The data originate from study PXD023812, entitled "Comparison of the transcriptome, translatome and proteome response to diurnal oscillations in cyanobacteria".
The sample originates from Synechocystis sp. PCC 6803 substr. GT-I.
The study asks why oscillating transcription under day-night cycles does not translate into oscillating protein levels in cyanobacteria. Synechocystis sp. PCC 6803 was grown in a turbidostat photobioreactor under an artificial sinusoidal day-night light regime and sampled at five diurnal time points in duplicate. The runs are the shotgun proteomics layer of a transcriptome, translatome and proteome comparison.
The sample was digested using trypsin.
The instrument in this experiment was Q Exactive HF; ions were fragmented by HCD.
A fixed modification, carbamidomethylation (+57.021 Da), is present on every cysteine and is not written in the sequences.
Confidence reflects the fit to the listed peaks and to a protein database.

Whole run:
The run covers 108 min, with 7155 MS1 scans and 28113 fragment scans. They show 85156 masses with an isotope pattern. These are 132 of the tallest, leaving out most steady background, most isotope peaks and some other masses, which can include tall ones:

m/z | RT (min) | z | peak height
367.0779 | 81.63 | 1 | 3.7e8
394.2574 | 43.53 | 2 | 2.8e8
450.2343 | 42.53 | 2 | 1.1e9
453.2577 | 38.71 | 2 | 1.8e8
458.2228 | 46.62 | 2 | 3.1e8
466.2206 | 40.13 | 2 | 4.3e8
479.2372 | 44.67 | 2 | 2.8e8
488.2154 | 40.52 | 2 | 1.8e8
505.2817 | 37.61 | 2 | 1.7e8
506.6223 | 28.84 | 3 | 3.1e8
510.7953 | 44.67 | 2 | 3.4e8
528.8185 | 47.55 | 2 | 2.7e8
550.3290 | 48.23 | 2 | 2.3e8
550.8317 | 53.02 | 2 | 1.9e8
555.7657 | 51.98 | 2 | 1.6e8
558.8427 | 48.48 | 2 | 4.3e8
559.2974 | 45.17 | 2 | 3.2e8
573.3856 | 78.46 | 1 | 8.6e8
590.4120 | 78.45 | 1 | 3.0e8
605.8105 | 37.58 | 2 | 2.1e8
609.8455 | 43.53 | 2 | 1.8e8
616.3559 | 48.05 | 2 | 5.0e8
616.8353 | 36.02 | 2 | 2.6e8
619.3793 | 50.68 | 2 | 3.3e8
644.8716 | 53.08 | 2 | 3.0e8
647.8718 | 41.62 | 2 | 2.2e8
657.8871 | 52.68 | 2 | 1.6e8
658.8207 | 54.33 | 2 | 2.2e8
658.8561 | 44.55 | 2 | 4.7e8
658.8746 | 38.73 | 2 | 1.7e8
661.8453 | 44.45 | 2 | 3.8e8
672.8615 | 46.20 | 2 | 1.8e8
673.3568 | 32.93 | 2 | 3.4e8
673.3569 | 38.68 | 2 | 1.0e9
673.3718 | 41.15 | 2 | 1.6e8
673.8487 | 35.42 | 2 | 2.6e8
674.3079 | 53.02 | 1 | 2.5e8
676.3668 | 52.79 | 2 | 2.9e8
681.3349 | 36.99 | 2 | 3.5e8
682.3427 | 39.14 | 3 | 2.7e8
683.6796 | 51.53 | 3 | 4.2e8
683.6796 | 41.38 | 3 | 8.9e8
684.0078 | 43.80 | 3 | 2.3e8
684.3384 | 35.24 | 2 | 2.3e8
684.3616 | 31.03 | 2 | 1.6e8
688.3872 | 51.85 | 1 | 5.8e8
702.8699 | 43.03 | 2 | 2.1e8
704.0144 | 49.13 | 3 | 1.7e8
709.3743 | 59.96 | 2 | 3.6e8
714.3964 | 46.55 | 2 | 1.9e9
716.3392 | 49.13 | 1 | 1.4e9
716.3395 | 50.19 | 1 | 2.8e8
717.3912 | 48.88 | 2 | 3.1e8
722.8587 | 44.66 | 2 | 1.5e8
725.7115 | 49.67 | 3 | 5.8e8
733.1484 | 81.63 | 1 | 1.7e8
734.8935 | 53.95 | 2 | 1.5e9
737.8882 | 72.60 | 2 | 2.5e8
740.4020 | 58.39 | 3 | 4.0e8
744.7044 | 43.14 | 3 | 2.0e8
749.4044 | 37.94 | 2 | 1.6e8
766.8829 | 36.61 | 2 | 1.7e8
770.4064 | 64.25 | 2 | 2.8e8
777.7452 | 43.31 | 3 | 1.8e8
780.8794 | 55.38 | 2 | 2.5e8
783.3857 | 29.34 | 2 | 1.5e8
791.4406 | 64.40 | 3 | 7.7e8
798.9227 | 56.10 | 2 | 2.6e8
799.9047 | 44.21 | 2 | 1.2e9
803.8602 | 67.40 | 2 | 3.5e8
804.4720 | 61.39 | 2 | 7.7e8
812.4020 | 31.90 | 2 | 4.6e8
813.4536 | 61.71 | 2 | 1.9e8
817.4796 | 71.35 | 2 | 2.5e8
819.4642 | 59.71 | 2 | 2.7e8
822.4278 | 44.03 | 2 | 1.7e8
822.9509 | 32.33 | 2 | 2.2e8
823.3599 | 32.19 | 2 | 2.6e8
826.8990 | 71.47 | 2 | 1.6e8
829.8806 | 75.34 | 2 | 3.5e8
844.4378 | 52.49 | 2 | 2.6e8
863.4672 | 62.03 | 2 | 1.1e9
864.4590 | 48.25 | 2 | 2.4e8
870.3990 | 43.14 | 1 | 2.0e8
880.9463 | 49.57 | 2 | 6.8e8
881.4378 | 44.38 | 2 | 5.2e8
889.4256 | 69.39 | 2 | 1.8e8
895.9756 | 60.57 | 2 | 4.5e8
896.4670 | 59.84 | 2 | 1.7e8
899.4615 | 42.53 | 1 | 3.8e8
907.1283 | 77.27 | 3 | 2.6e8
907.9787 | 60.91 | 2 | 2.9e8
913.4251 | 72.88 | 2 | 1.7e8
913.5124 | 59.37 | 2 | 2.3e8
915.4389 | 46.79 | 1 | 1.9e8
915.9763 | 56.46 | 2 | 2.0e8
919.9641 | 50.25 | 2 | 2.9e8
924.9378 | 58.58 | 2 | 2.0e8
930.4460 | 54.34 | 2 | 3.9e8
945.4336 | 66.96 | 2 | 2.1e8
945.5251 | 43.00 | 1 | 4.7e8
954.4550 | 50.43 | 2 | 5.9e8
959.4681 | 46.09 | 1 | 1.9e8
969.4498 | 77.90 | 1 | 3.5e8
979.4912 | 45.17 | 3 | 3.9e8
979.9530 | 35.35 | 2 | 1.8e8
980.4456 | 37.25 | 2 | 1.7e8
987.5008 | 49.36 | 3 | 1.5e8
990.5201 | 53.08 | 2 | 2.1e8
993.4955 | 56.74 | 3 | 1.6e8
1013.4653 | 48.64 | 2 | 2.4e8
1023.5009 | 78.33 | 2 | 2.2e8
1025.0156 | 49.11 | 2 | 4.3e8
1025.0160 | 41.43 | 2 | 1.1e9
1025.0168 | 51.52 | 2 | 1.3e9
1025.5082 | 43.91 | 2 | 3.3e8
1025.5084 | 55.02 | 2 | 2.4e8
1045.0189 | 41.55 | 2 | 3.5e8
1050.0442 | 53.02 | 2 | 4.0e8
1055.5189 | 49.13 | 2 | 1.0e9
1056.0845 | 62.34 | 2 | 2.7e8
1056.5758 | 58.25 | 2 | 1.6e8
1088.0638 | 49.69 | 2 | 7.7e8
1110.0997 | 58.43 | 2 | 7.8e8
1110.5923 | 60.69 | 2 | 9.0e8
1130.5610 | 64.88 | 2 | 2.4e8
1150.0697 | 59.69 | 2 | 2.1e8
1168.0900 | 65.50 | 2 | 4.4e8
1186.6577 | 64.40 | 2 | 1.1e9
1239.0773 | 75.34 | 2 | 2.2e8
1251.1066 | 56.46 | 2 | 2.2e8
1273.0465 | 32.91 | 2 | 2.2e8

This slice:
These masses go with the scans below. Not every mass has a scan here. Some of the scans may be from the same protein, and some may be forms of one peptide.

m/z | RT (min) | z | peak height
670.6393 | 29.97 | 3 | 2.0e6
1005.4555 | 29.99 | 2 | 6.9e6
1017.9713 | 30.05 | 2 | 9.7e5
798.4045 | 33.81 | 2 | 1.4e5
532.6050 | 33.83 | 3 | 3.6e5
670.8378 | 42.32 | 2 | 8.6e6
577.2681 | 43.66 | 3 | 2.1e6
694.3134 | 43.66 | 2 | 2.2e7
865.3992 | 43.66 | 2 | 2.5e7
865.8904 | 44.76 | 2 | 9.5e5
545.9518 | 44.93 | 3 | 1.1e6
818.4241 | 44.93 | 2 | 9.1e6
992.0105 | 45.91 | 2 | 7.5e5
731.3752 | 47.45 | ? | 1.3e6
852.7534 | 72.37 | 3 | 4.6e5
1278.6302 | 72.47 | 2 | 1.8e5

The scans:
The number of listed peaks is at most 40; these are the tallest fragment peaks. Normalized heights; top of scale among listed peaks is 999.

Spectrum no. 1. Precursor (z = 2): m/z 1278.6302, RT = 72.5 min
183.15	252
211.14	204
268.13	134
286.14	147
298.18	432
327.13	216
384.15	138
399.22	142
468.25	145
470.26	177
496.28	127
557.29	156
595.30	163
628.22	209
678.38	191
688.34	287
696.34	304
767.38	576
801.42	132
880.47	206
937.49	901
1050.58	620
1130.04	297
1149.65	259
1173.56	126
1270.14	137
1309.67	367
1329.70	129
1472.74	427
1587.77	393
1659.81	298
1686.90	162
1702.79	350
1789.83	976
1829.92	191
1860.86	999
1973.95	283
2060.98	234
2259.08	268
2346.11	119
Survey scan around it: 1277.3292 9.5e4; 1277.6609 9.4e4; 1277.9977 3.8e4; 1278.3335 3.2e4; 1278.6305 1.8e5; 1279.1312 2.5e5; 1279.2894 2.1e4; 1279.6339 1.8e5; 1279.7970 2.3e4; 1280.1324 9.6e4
Candidates: {"PISPTSLASDDYCVLGLATCFLR": "98%"}
Protein: Slr1732 protein (slr1732, P73716)
Ions assigned:
183.15	252	a2
211.14	204	b2
268.13	134	internal SPT-H2O
286.14	147	internal SPT
298.18	432	b3
327.13	216	none
384.15	138	none
399.22	142	internal ISPT
468.25	145	none
470.26	177	internal PTSLA
496.28	127	b5
557.29	156	internal PTSLAS
595.30	163	y4
628.22	209	none
678.38	191	b7-H2O
688.34	287	none
696.34	304	none
767.38	576	y6
801.42	132	none
880.47	206	y7
937.49	901	y8
1050.58	620	y9
1130.04	297	y20(2+)
1149.65	259	y10
1173.56	126	y21(2+)
1270.14	137	none
1309.67	367	y11
1329.70	129	none
1472.74	427	y12
1587.77	393	y13
1659.81	298	none
1686.90	162	none
1702.79	350	y14
1789.83	976	y15
1829.92	191	none
1860.86	999	y16
1973.95	283	y17
2060.98	234	y18
2259.08	268	y20
2346.11	119	y21

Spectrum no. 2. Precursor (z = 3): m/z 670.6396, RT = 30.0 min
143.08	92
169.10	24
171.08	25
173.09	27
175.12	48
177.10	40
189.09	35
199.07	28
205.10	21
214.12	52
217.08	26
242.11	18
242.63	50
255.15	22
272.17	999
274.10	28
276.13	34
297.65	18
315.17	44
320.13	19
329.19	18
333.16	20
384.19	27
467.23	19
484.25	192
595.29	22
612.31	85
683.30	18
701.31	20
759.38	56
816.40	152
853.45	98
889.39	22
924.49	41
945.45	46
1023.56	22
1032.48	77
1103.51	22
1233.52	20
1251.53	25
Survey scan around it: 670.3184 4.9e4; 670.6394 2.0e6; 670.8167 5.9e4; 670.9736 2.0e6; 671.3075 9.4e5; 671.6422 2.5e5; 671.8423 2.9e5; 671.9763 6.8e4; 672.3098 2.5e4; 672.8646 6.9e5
Candidates: {"AAATSTN(deam)TSTASEGFQPDPR": "90%"}
Protein: RNA-binding protein (slr0193, Q55765)
Ions assigned:
143.08	92	b2
169.10	24	none
171.08	25	internal TS-H2O
173.09	27	internal AT
175.12	48	y1
177.10	40	internal GF-CO
189.09	35	internal TS
199.07	28	internal TN(deam)-H2O
205.10	21	internal GF
214.12	52	b3
217.08	26	internal TN(deam)
242.11	18	none
242.63	50	y4(2+)
255.15	22	y2-NH3
272.17	999	y2
274.10	28	internal SEG
276.13	34	internal FQ
297.65	18	y5-H2O(2+)
315.17	44	b4
320.13	19	none
329.19	18	none
333.16	20	internal GFQ
384.19	27	b5-H2O
467.23	19	y4-NH3
484.25	192	y4
595.29	22	y5-NH3
612.31	85	y5
683.30	18	none
701.31	20	b8-H2O
759.38	56	y6
816.40	152	y7
853.45	98	none
889.39	22	b10-H2O
924.49	41	none
945.45	46	y8
1023.56	22	none
1032.48	77	y9
1103.51	22	y10
1233.52	20	b14-H2O
1251.53	25	b14

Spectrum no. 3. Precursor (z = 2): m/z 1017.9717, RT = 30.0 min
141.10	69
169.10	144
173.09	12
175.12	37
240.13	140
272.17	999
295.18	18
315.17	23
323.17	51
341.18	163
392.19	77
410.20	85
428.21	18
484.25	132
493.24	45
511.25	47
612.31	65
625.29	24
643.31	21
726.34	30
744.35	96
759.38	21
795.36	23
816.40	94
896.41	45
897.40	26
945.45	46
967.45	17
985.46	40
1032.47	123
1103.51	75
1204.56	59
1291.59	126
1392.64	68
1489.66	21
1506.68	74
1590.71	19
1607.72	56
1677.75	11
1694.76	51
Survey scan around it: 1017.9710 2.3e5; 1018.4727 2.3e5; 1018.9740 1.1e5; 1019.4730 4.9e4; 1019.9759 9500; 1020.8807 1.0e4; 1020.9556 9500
Against scan 2, this peptide measures about 25.03 Da heavier. The peaks in common include that scan's y2, y4, y5, y6, y7, y8, y9 and y10.
Candidates: {"(+26)-AAATSTNTSTASEGFQPDPR": "80%"}
Protein: RNA-binding protein (slr0193, Q55765), if the peptide is right
Ions assigned:
141.10	69	a2
169.10	144	b2
173.09	12	internal AT
175.12	37	y1
240.13	140	b3
272.17	999	y2
295.18	18	none
315.17	23	none
323.17	51	b4-H2O
341.18	163	b4
392.19	77	none
410.20	85	b5-H2O
428.21	18	b5
484.25	132	y4
493.24	45	none
511.25	47	b6-H2O
612.31	65	y5
625.29	24	b7-H2O
643.31	21	b7
726.34	30	b8-H2O
744.35	96	b8
759.38	21	y6
795.36	23	y15-H2O(2+)
816.40	94	y7
896.41	45	none
897.40	26	none
945.45	46	y8
967.45	17	none
985.46	40	b11-H2O
1032.47	123	y9
1103.51	75	y10
1204.56	59	y11
1291.59	126	y12
1392.64	68	y13
1489.66	21	y14-NH3
1506.68	74	y14
1590.71	19	y15-NH3
1607.72	56	y15
1677.75	11	y16-NH3
1694.76	51	y16

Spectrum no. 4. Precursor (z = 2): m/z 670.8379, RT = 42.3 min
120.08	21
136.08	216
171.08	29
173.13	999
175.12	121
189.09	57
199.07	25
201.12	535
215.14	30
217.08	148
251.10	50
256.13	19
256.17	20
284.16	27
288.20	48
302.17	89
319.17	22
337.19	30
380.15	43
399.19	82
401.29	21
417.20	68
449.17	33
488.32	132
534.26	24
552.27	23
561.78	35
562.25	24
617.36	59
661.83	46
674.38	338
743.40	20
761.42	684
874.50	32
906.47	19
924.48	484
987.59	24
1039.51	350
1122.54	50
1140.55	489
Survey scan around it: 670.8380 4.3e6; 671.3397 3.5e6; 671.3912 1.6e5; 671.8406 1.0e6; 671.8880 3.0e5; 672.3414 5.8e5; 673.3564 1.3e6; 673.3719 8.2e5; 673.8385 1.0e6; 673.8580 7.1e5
Candidates: {"SLTDYSGESLIR": "99%"}
Protein: Slr1590 protein (slr1590, P72968)
Ions assigned:
120.08	21	none
136.08	216	immonium Y
171.08	29	none
173.13	999	a2
175.12	121	y1
189.09	57	internal TD-CO
199.07	25	internal TD-H2O
201.12	535	b2
215.14	30	internal LT
217.08	148	internal TD
251.10	50	internal YS
256.13	19	none
256.17	20	none
284.16	27	b3-H2O
288.20	48	y2
302.17	89	b3
319.17	22	none
337.19	30	none
380.15	43	internal TDY
399.19	82	b4-H2O
401.29	21	y3
417.20	68	b4
449.17	33	none
488.32	132	y4
534.26	24	none
552.27	23	none
561.78	35	y10-H2O(2+)
562.25	24	b5-H2O
617.36	59	y5
661.83	46	parent-H2O(2+)
674.38	338	y6
743.40	20	y7-H2O
761.42	684	y7
874.50	32	none
906.47	19	y8-H2O
924.48	484	y8
987.59	24	none
1039.51	350	y9
1122.54	50	y10-H2O
1140.55	489	y10

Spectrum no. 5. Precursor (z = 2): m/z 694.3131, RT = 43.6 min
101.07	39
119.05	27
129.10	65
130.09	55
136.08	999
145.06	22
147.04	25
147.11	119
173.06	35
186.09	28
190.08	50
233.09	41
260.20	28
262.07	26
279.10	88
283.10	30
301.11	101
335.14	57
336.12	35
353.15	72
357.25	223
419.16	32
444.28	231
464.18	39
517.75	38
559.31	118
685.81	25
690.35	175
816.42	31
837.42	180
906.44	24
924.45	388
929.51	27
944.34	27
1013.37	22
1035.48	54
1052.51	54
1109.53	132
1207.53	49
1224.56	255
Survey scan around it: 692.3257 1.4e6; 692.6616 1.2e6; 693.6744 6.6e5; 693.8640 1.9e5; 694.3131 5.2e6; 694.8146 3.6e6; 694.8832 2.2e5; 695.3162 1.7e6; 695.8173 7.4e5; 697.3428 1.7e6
Candidates: {"YN(deam)GQSFMDSPLK": "99%"}
Protein: RNA-binding protein (slr0193, Q55765)
Ions assigned:
101.07	39	immonium Q
119.05	27	none
129.10	65	y1-H2O
130.09	55	y1-NH3
136.08	999	immonium Y
145.06	22	internal N(deam)G-CO
147.04	25	none
147.11	119	y1
173.06	35	internal N(deam)G
186.09	28	internal GQ
190.08	50	none
233.09	41	none
260.20	28	y2
262.07	26	b2-NH3
279.10	88	b2
283.10	30	none
301.11	101	internal N(deam)GQ
335.14	57	none
336.12	35	b3
353.15	72	none
357.25	223	y3
419.16	32	none
444.28	231	y4
464.18	39	b4
517.75	38	y9-H2O(2+)
559.31	118	y5
685.81	25	parent-NH3(2+)
690.35	175	y6
816.42	31	none
837.42	180	y7
906.44	24	y8-H2O
924.45	388	y8
929.51	27	none
944.34	27	b8
1013.37	22	b9-H2O
1035.48	54	y9-NH3
1052.51	54	y9
1109.53	132	y10
1207.53	49	y11-NH3
1224.56	255	y11

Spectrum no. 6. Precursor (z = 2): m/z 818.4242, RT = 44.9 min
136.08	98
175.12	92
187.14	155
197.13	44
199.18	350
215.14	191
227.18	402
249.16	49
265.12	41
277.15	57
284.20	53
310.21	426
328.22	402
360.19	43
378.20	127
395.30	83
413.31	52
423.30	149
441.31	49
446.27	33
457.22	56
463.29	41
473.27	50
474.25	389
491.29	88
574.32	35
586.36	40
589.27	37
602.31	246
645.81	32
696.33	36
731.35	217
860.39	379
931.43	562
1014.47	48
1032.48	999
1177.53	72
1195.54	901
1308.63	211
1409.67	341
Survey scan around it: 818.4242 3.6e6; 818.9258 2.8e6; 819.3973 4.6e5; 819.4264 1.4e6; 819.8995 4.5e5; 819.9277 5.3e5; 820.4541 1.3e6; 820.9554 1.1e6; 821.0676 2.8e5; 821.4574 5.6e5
Candidates: {"ILTLYTAEEQPAMR": "99%"}
Protein: Twitching mobility protein (pilT, P74349)
Ions assigned:
136.08	98	immonium Y
175.12	92	y1
187.14	155	internal LT-CO
197.13	44	internal LT-H2O
199.18	350	a2
215.14	191	internal LT
227.18	402	b2
249.16	49	internal LY-CO
265.12	41	internal YT
277.15	57	internal LY
284.20	53	none
310.21	426	b3-H2O
328.22	402	b3
360.19	43	internal TLY-H2O
378.20	127	internal TLY
395.30	83	none
413.31	52	a4
423.30	149	b4-H2O
441.31	49	b4
446.27	33	none
457.22	56	y4-NH3
463.29	41	none
473.27	50	none
474.25	389	y4
491.29	88	internal LTLY
574.32	35	none
586.36	40	b5-H2O
589.27	37	y10-H2O(2+)
602.31	246	y5
645.81	32	y11-H2O(2+)
696.33	36	y12-H2O(2+)
731.35	217	y6
860.39	379	y7
931.43	562	y8
1014.47	48	y9-H2O
1032.48	999	y9
1177.53	72	y10-H2O
1195.54	901	y10
1308.63	211	y11
1409.67	341	y12

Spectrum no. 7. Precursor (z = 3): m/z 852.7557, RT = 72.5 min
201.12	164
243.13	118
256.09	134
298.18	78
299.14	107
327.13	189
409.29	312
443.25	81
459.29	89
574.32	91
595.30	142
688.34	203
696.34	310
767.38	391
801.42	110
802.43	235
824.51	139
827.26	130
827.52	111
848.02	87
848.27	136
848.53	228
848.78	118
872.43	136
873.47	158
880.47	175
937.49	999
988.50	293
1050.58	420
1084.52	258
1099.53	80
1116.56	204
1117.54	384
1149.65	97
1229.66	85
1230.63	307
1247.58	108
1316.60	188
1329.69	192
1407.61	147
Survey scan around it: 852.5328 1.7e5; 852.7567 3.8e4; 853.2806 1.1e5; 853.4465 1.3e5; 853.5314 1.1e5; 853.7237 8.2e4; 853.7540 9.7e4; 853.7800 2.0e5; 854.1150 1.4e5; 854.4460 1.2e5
Same neutral mass as scan 1, at another charge and at about the same time. The peaks in common include that scan's b3, y4, y7, y8, y9 and y10.
Candidates: {"PISPTSLASDDYCVLGLATCFLR": "90%"}
Protein: Slr1732 protein (slr1732, P73716)
Ions assigned:
201.12	164	none
243.13	118	none
256.09	134	none
298.18	78	b3
299.14	107	none
327.13	189	none
409.29	312	none
443.25	81	none
459.29	89	none
574.32	91	none
595.30	142	y4
688.34	203	none
696.34	310	none
767.38	391	none
801.42	110	none
802.43	235	none
824.51	139	none
827.26	130	none
827.52	111	none
848.02	87	none
848.27	136	none
848.53	228	none
848.78	118	none
872.43	136	none
873.47	158	none
880.47	175	y7
937.49	999	y8
988.50	293	none
1050.58	420	y9
1084.52	258	b11
1099.53	80	none
1116.56	204	none
1117.54	384	none
1149.65	97	y10
1229.66	85	none
1230.63	307	none
1247.58	108	b12
1316.60	188	none
1329.69	192	none
1407.61	147	b13

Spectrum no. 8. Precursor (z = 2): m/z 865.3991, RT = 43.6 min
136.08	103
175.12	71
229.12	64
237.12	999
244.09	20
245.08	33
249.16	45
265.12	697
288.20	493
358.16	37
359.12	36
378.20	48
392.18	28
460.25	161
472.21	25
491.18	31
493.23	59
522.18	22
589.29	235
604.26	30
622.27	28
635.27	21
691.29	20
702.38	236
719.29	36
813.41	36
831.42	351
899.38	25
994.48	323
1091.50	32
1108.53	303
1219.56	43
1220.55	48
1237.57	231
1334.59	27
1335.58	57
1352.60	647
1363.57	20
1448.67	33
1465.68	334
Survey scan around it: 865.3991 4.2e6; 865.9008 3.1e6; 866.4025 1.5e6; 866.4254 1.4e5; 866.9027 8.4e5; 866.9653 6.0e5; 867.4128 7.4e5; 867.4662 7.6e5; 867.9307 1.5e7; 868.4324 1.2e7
Candidates: {"TYIDENYEIEGDLR": "99%"}
Protein: Small ribosomal subunit protein uS13 (rpsM, P73299)
Ions assigned:
136.08	103	immonium Y
175.12	71	y1
229.12	64	internal ID
237.12	999	a2
244.09	20	internal EN
245.08	33	internal DE
249.16	45	none
265.12	697	b2
288.20	493	y2
358.16	37	internal IDE
359.12	36	internal DEN
378.20	48	b3
392.18	28	internal YID
460.25	161	y4
472.21	25	internal IDEN
491.18	31	none
493.23	59	b4
522.18	22	internal DENY
589.29	235	y5
604.26	30	b5-H2O
622.27	28	b5
635.27	21	none
691.29	20	none
702.38	236	y6
719.29	36	b6-NH3
813.41	36	y7-H2O
831.42	351	y7
899.38	25	b7
994.48	323	y8
1091.50	32	y9-NH3
1108.53	303	y9
1219.56	43	y10-H2O
1220.55	48	y10-NH3
1237.57	231	y10
1334.59	27	y11-H2O
1335.58	57	y11-NH3
1352.60	647	y11
1363.57	20	none
1448.67	33	y12-NH3
1465.68	334	y12

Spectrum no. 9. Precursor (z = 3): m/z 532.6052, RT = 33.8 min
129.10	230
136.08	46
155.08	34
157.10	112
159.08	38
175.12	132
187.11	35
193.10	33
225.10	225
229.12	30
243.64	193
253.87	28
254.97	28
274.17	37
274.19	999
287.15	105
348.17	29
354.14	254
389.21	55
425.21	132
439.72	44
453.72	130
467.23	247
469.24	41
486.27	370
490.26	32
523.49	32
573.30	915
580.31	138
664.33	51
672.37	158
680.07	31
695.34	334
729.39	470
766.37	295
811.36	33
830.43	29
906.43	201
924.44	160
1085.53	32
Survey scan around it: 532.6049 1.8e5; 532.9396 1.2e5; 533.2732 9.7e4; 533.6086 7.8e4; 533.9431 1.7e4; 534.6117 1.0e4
Candidates: {"SHEILDATGVSPDVR": "99%"}
Protein: Small ribosomal subunit protein uS13 (rpsM, P73299)
Ions assigned:
129.10	230	internal GV-CO
136.08	46	none
155.08	34	none
157.10	112	internal GV
159.08	38	internal TG
175.12	132	y1
187.11	35	internal VS
193.10	33	none
225.10	225	b2
229.12	30	internal LD
243.64	193	y4(2+)
253.87	28	none
254.97	28	none
274.17	37	none
274.19	999	y2
287.15	105	y5(2+)
348.17	29	b6(2+)
354.14	254	b3
389.21	55	y3
425.21	132	b8-H2O(2+)
439.72	44	none
453.72	130	b9-H2O(2+)
467.23	247	b4
469.24	41	y4-NH3
486.27	370	y4
490.26	32	none
523.49	32	none
573.30	915	y5
580.31	138	b5
664.33	51	none
672.37	158	y6
680.07	31	none
695.34	334	b6
729.39	470	y7
766.37	295	b7
811.36	33	none
830.43	29	y8
906.43	201	b9-H2O
924.44	160	b9
1085.53	32	none

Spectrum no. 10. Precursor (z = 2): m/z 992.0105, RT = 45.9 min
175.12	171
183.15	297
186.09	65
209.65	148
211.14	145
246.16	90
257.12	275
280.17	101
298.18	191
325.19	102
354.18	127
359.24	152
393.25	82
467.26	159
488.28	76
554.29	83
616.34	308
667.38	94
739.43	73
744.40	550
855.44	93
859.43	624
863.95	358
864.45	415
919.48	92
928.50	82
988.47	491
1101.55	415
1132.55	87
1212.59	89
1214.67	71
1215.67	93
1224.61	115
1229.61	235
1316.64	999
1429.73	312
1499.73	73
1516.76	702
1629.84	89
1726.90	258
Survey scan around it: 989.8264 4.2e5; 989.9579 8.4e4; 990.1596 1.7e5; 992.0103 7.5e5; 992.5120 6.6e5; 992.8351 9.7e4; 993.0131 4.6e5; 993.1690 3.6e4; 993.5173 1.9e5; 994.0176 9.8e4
Candidates: {"AGQPISLSQLEN(deam)QGAELAR": "99%"}
Protein: Photosystem I assembly protein Ycf4 (ycf4, P72705)
Ions assigned:
175.12	171	y1
183.15	297	internal PI-CO
186.09	65	internal GQ
209.65	148	none
211.14	145	internal PI
246.16	90	y2
257.12	275	b3
280.17	101	internal PIS-H2O
298.18	191	internal PIS
325.19	102	none
354.18	127	b4
359.24	152	y3
393.25	82	none
467.26	159	b5
488.28	76	y4
554.29	83	b6
616.34	308	y6
667.38	94	b7
739.43	73	none
744.40	550	y7
855.44	93	y16-NH3(2+)
859.43	624	y8
863.95	358	y16(2+)
864.45	415	b9-H2O
919.48	92	y17-NH3(2+)
928.50	82	none
988.47	491	y9
1101.55	415	y10
1132.55	87	none
1212.59	89	y11-NH3
1214.67	71	none
1215.67	93	none
1224.61	115	none
1229.61	235	y11
1316.64	999	y12
1429.73	312	y13
1499.73	73	y14-NH3
1516.76	702	y14
1629.84	89	y15
1726.90	258	y16

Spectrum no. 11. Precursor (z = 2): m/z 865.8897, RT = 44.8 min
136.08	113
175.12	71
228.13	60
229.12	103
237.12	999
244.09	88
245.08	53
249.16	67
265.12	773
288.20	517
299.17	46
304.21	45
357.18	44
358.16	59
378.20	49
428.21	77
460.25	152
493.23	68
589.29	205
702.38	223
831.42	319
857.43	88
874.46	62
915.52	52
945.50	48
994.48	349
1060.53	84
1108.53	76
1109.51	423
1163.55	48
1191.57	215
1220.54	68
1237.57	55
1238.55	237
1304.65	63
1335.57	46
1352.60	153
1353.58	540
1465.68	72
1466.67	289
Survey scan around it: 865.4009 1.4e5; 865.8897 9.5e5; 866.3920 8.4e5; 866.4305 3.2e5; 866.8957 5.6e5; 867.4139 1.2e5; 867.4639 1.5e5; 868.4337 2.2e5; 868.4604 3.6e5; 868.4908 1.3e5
Compared with scan 8, this peptide measures about 0.98 Da heavier. Shared peaks include that scan's b4, y1, y2, y4, y5, y6, y7 and y8. Shifted by that mass: scan 8's y9 to 1109.51, y10 to 1238.55, y11 to 1353.58, y12 to 1466.67.
Candidates: {"TYIDEN(deam)YEIEGDLR": "99%"}
Protein: Small ribosomal subunit protein uS13 (rpsM, P73299)
Ions assigned:
136.08	113	immonium Y
175.12	71	y1
228.13	60	none
229.12	103	internal ID
237.12	999	a2
244.09	88	none
245.08	53	internal DE
249.16	67	none
265.12	773	b2
288.20	517	y2
299.17	46	none
304.21	45	none
357.18	44	none
358.16	59	internal IDE
378.20	49	b3
428.21	77	none
460.25	152	y4
493.23	68	b4
589.29	205	y5
702.38	223	y6
831.42	319	y7
857.43	88	none
874.46	62	none
915.52	52	none
945.50	48	none
994.48	349	y8
1060.53	84	none
1108.53	76	none
1109.51	423	y9
1163.55	48	none
1191.57	215	none
1220.54	68	y10-H2O
1237.57	55	none
1238.55	237	y10
1304.65	63	none
1335.57	46	y11-H2O
1352.60	153	none
1353.58	540	y11
1465.68	72	none
1466.67	289	y12

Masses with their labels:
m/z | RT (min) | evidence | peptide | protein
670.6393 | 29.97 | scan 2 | AAATSTN(deam)TSTASEGFQPDPR | RNA-binding protein (Q55765)
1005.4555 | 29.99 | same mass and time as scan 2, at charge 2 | AAATSTN(deam)TSTASEGFQPDPR | RNA-binding protein (Q55765)
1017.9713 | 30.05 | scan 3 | (+26)-AAATSTNTSTASEGFQPDPR (uncertain) | RNA-binding protein (Q55765), if the peptide is right
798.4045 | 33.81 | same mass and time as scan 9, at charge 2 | SHEILDATGVSPDVR | rpsM
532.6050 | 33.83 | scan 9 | SHEILDATGVSPDVR | rpsM
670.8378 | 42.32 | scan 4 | SLTDYSGESLIR | Slr1590 protein (P72968)
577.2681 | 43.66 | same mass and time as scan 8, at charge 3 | TYIDENYEIEGDLR | rpsM
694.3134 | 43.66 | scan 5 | YN(deam)GQSFMDSPLK | RNA-binding protein (Q55765)
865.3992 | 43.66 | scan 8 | TYIDENYEIEGDLR | rpsM
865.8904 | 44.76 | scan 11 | TYIDEN(deam)YEIEGDLR | rpsM
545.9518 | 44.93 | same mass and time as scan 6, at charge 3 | ILTLYTAEEQPAMR | pilT
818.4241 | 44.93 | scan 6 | ILTLYTAEEQPAMR | pilT
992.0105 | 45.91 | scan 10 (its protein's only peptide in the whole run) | AGQPISLSQLEN(deam)QGAELAR | ycf4 (rests on one peptide)
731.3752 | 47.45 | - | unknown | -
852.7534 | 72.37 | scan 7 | PISPTSLASDDYCVLGLATCFLR | Slr1732 protein (P73716)
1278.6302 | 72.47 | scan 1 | PISPTSLASDDYCVLGLATCFLR | Slr1732 protein (P73716)

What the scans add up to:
- Scans 2 and 5: 2 peptides of RNA-binding protein (slr0193, Q55765). These scans cover residues 65-76 and 116-135 of its 151 residues. Scan 3 may belong here too.
- Scans 8, 9 and 11: 2 peptides of Small ribosomal subunit protein uS13 (rpsM, P73299). These scans cover residues 30-44 and 58-71 of its 127 residues.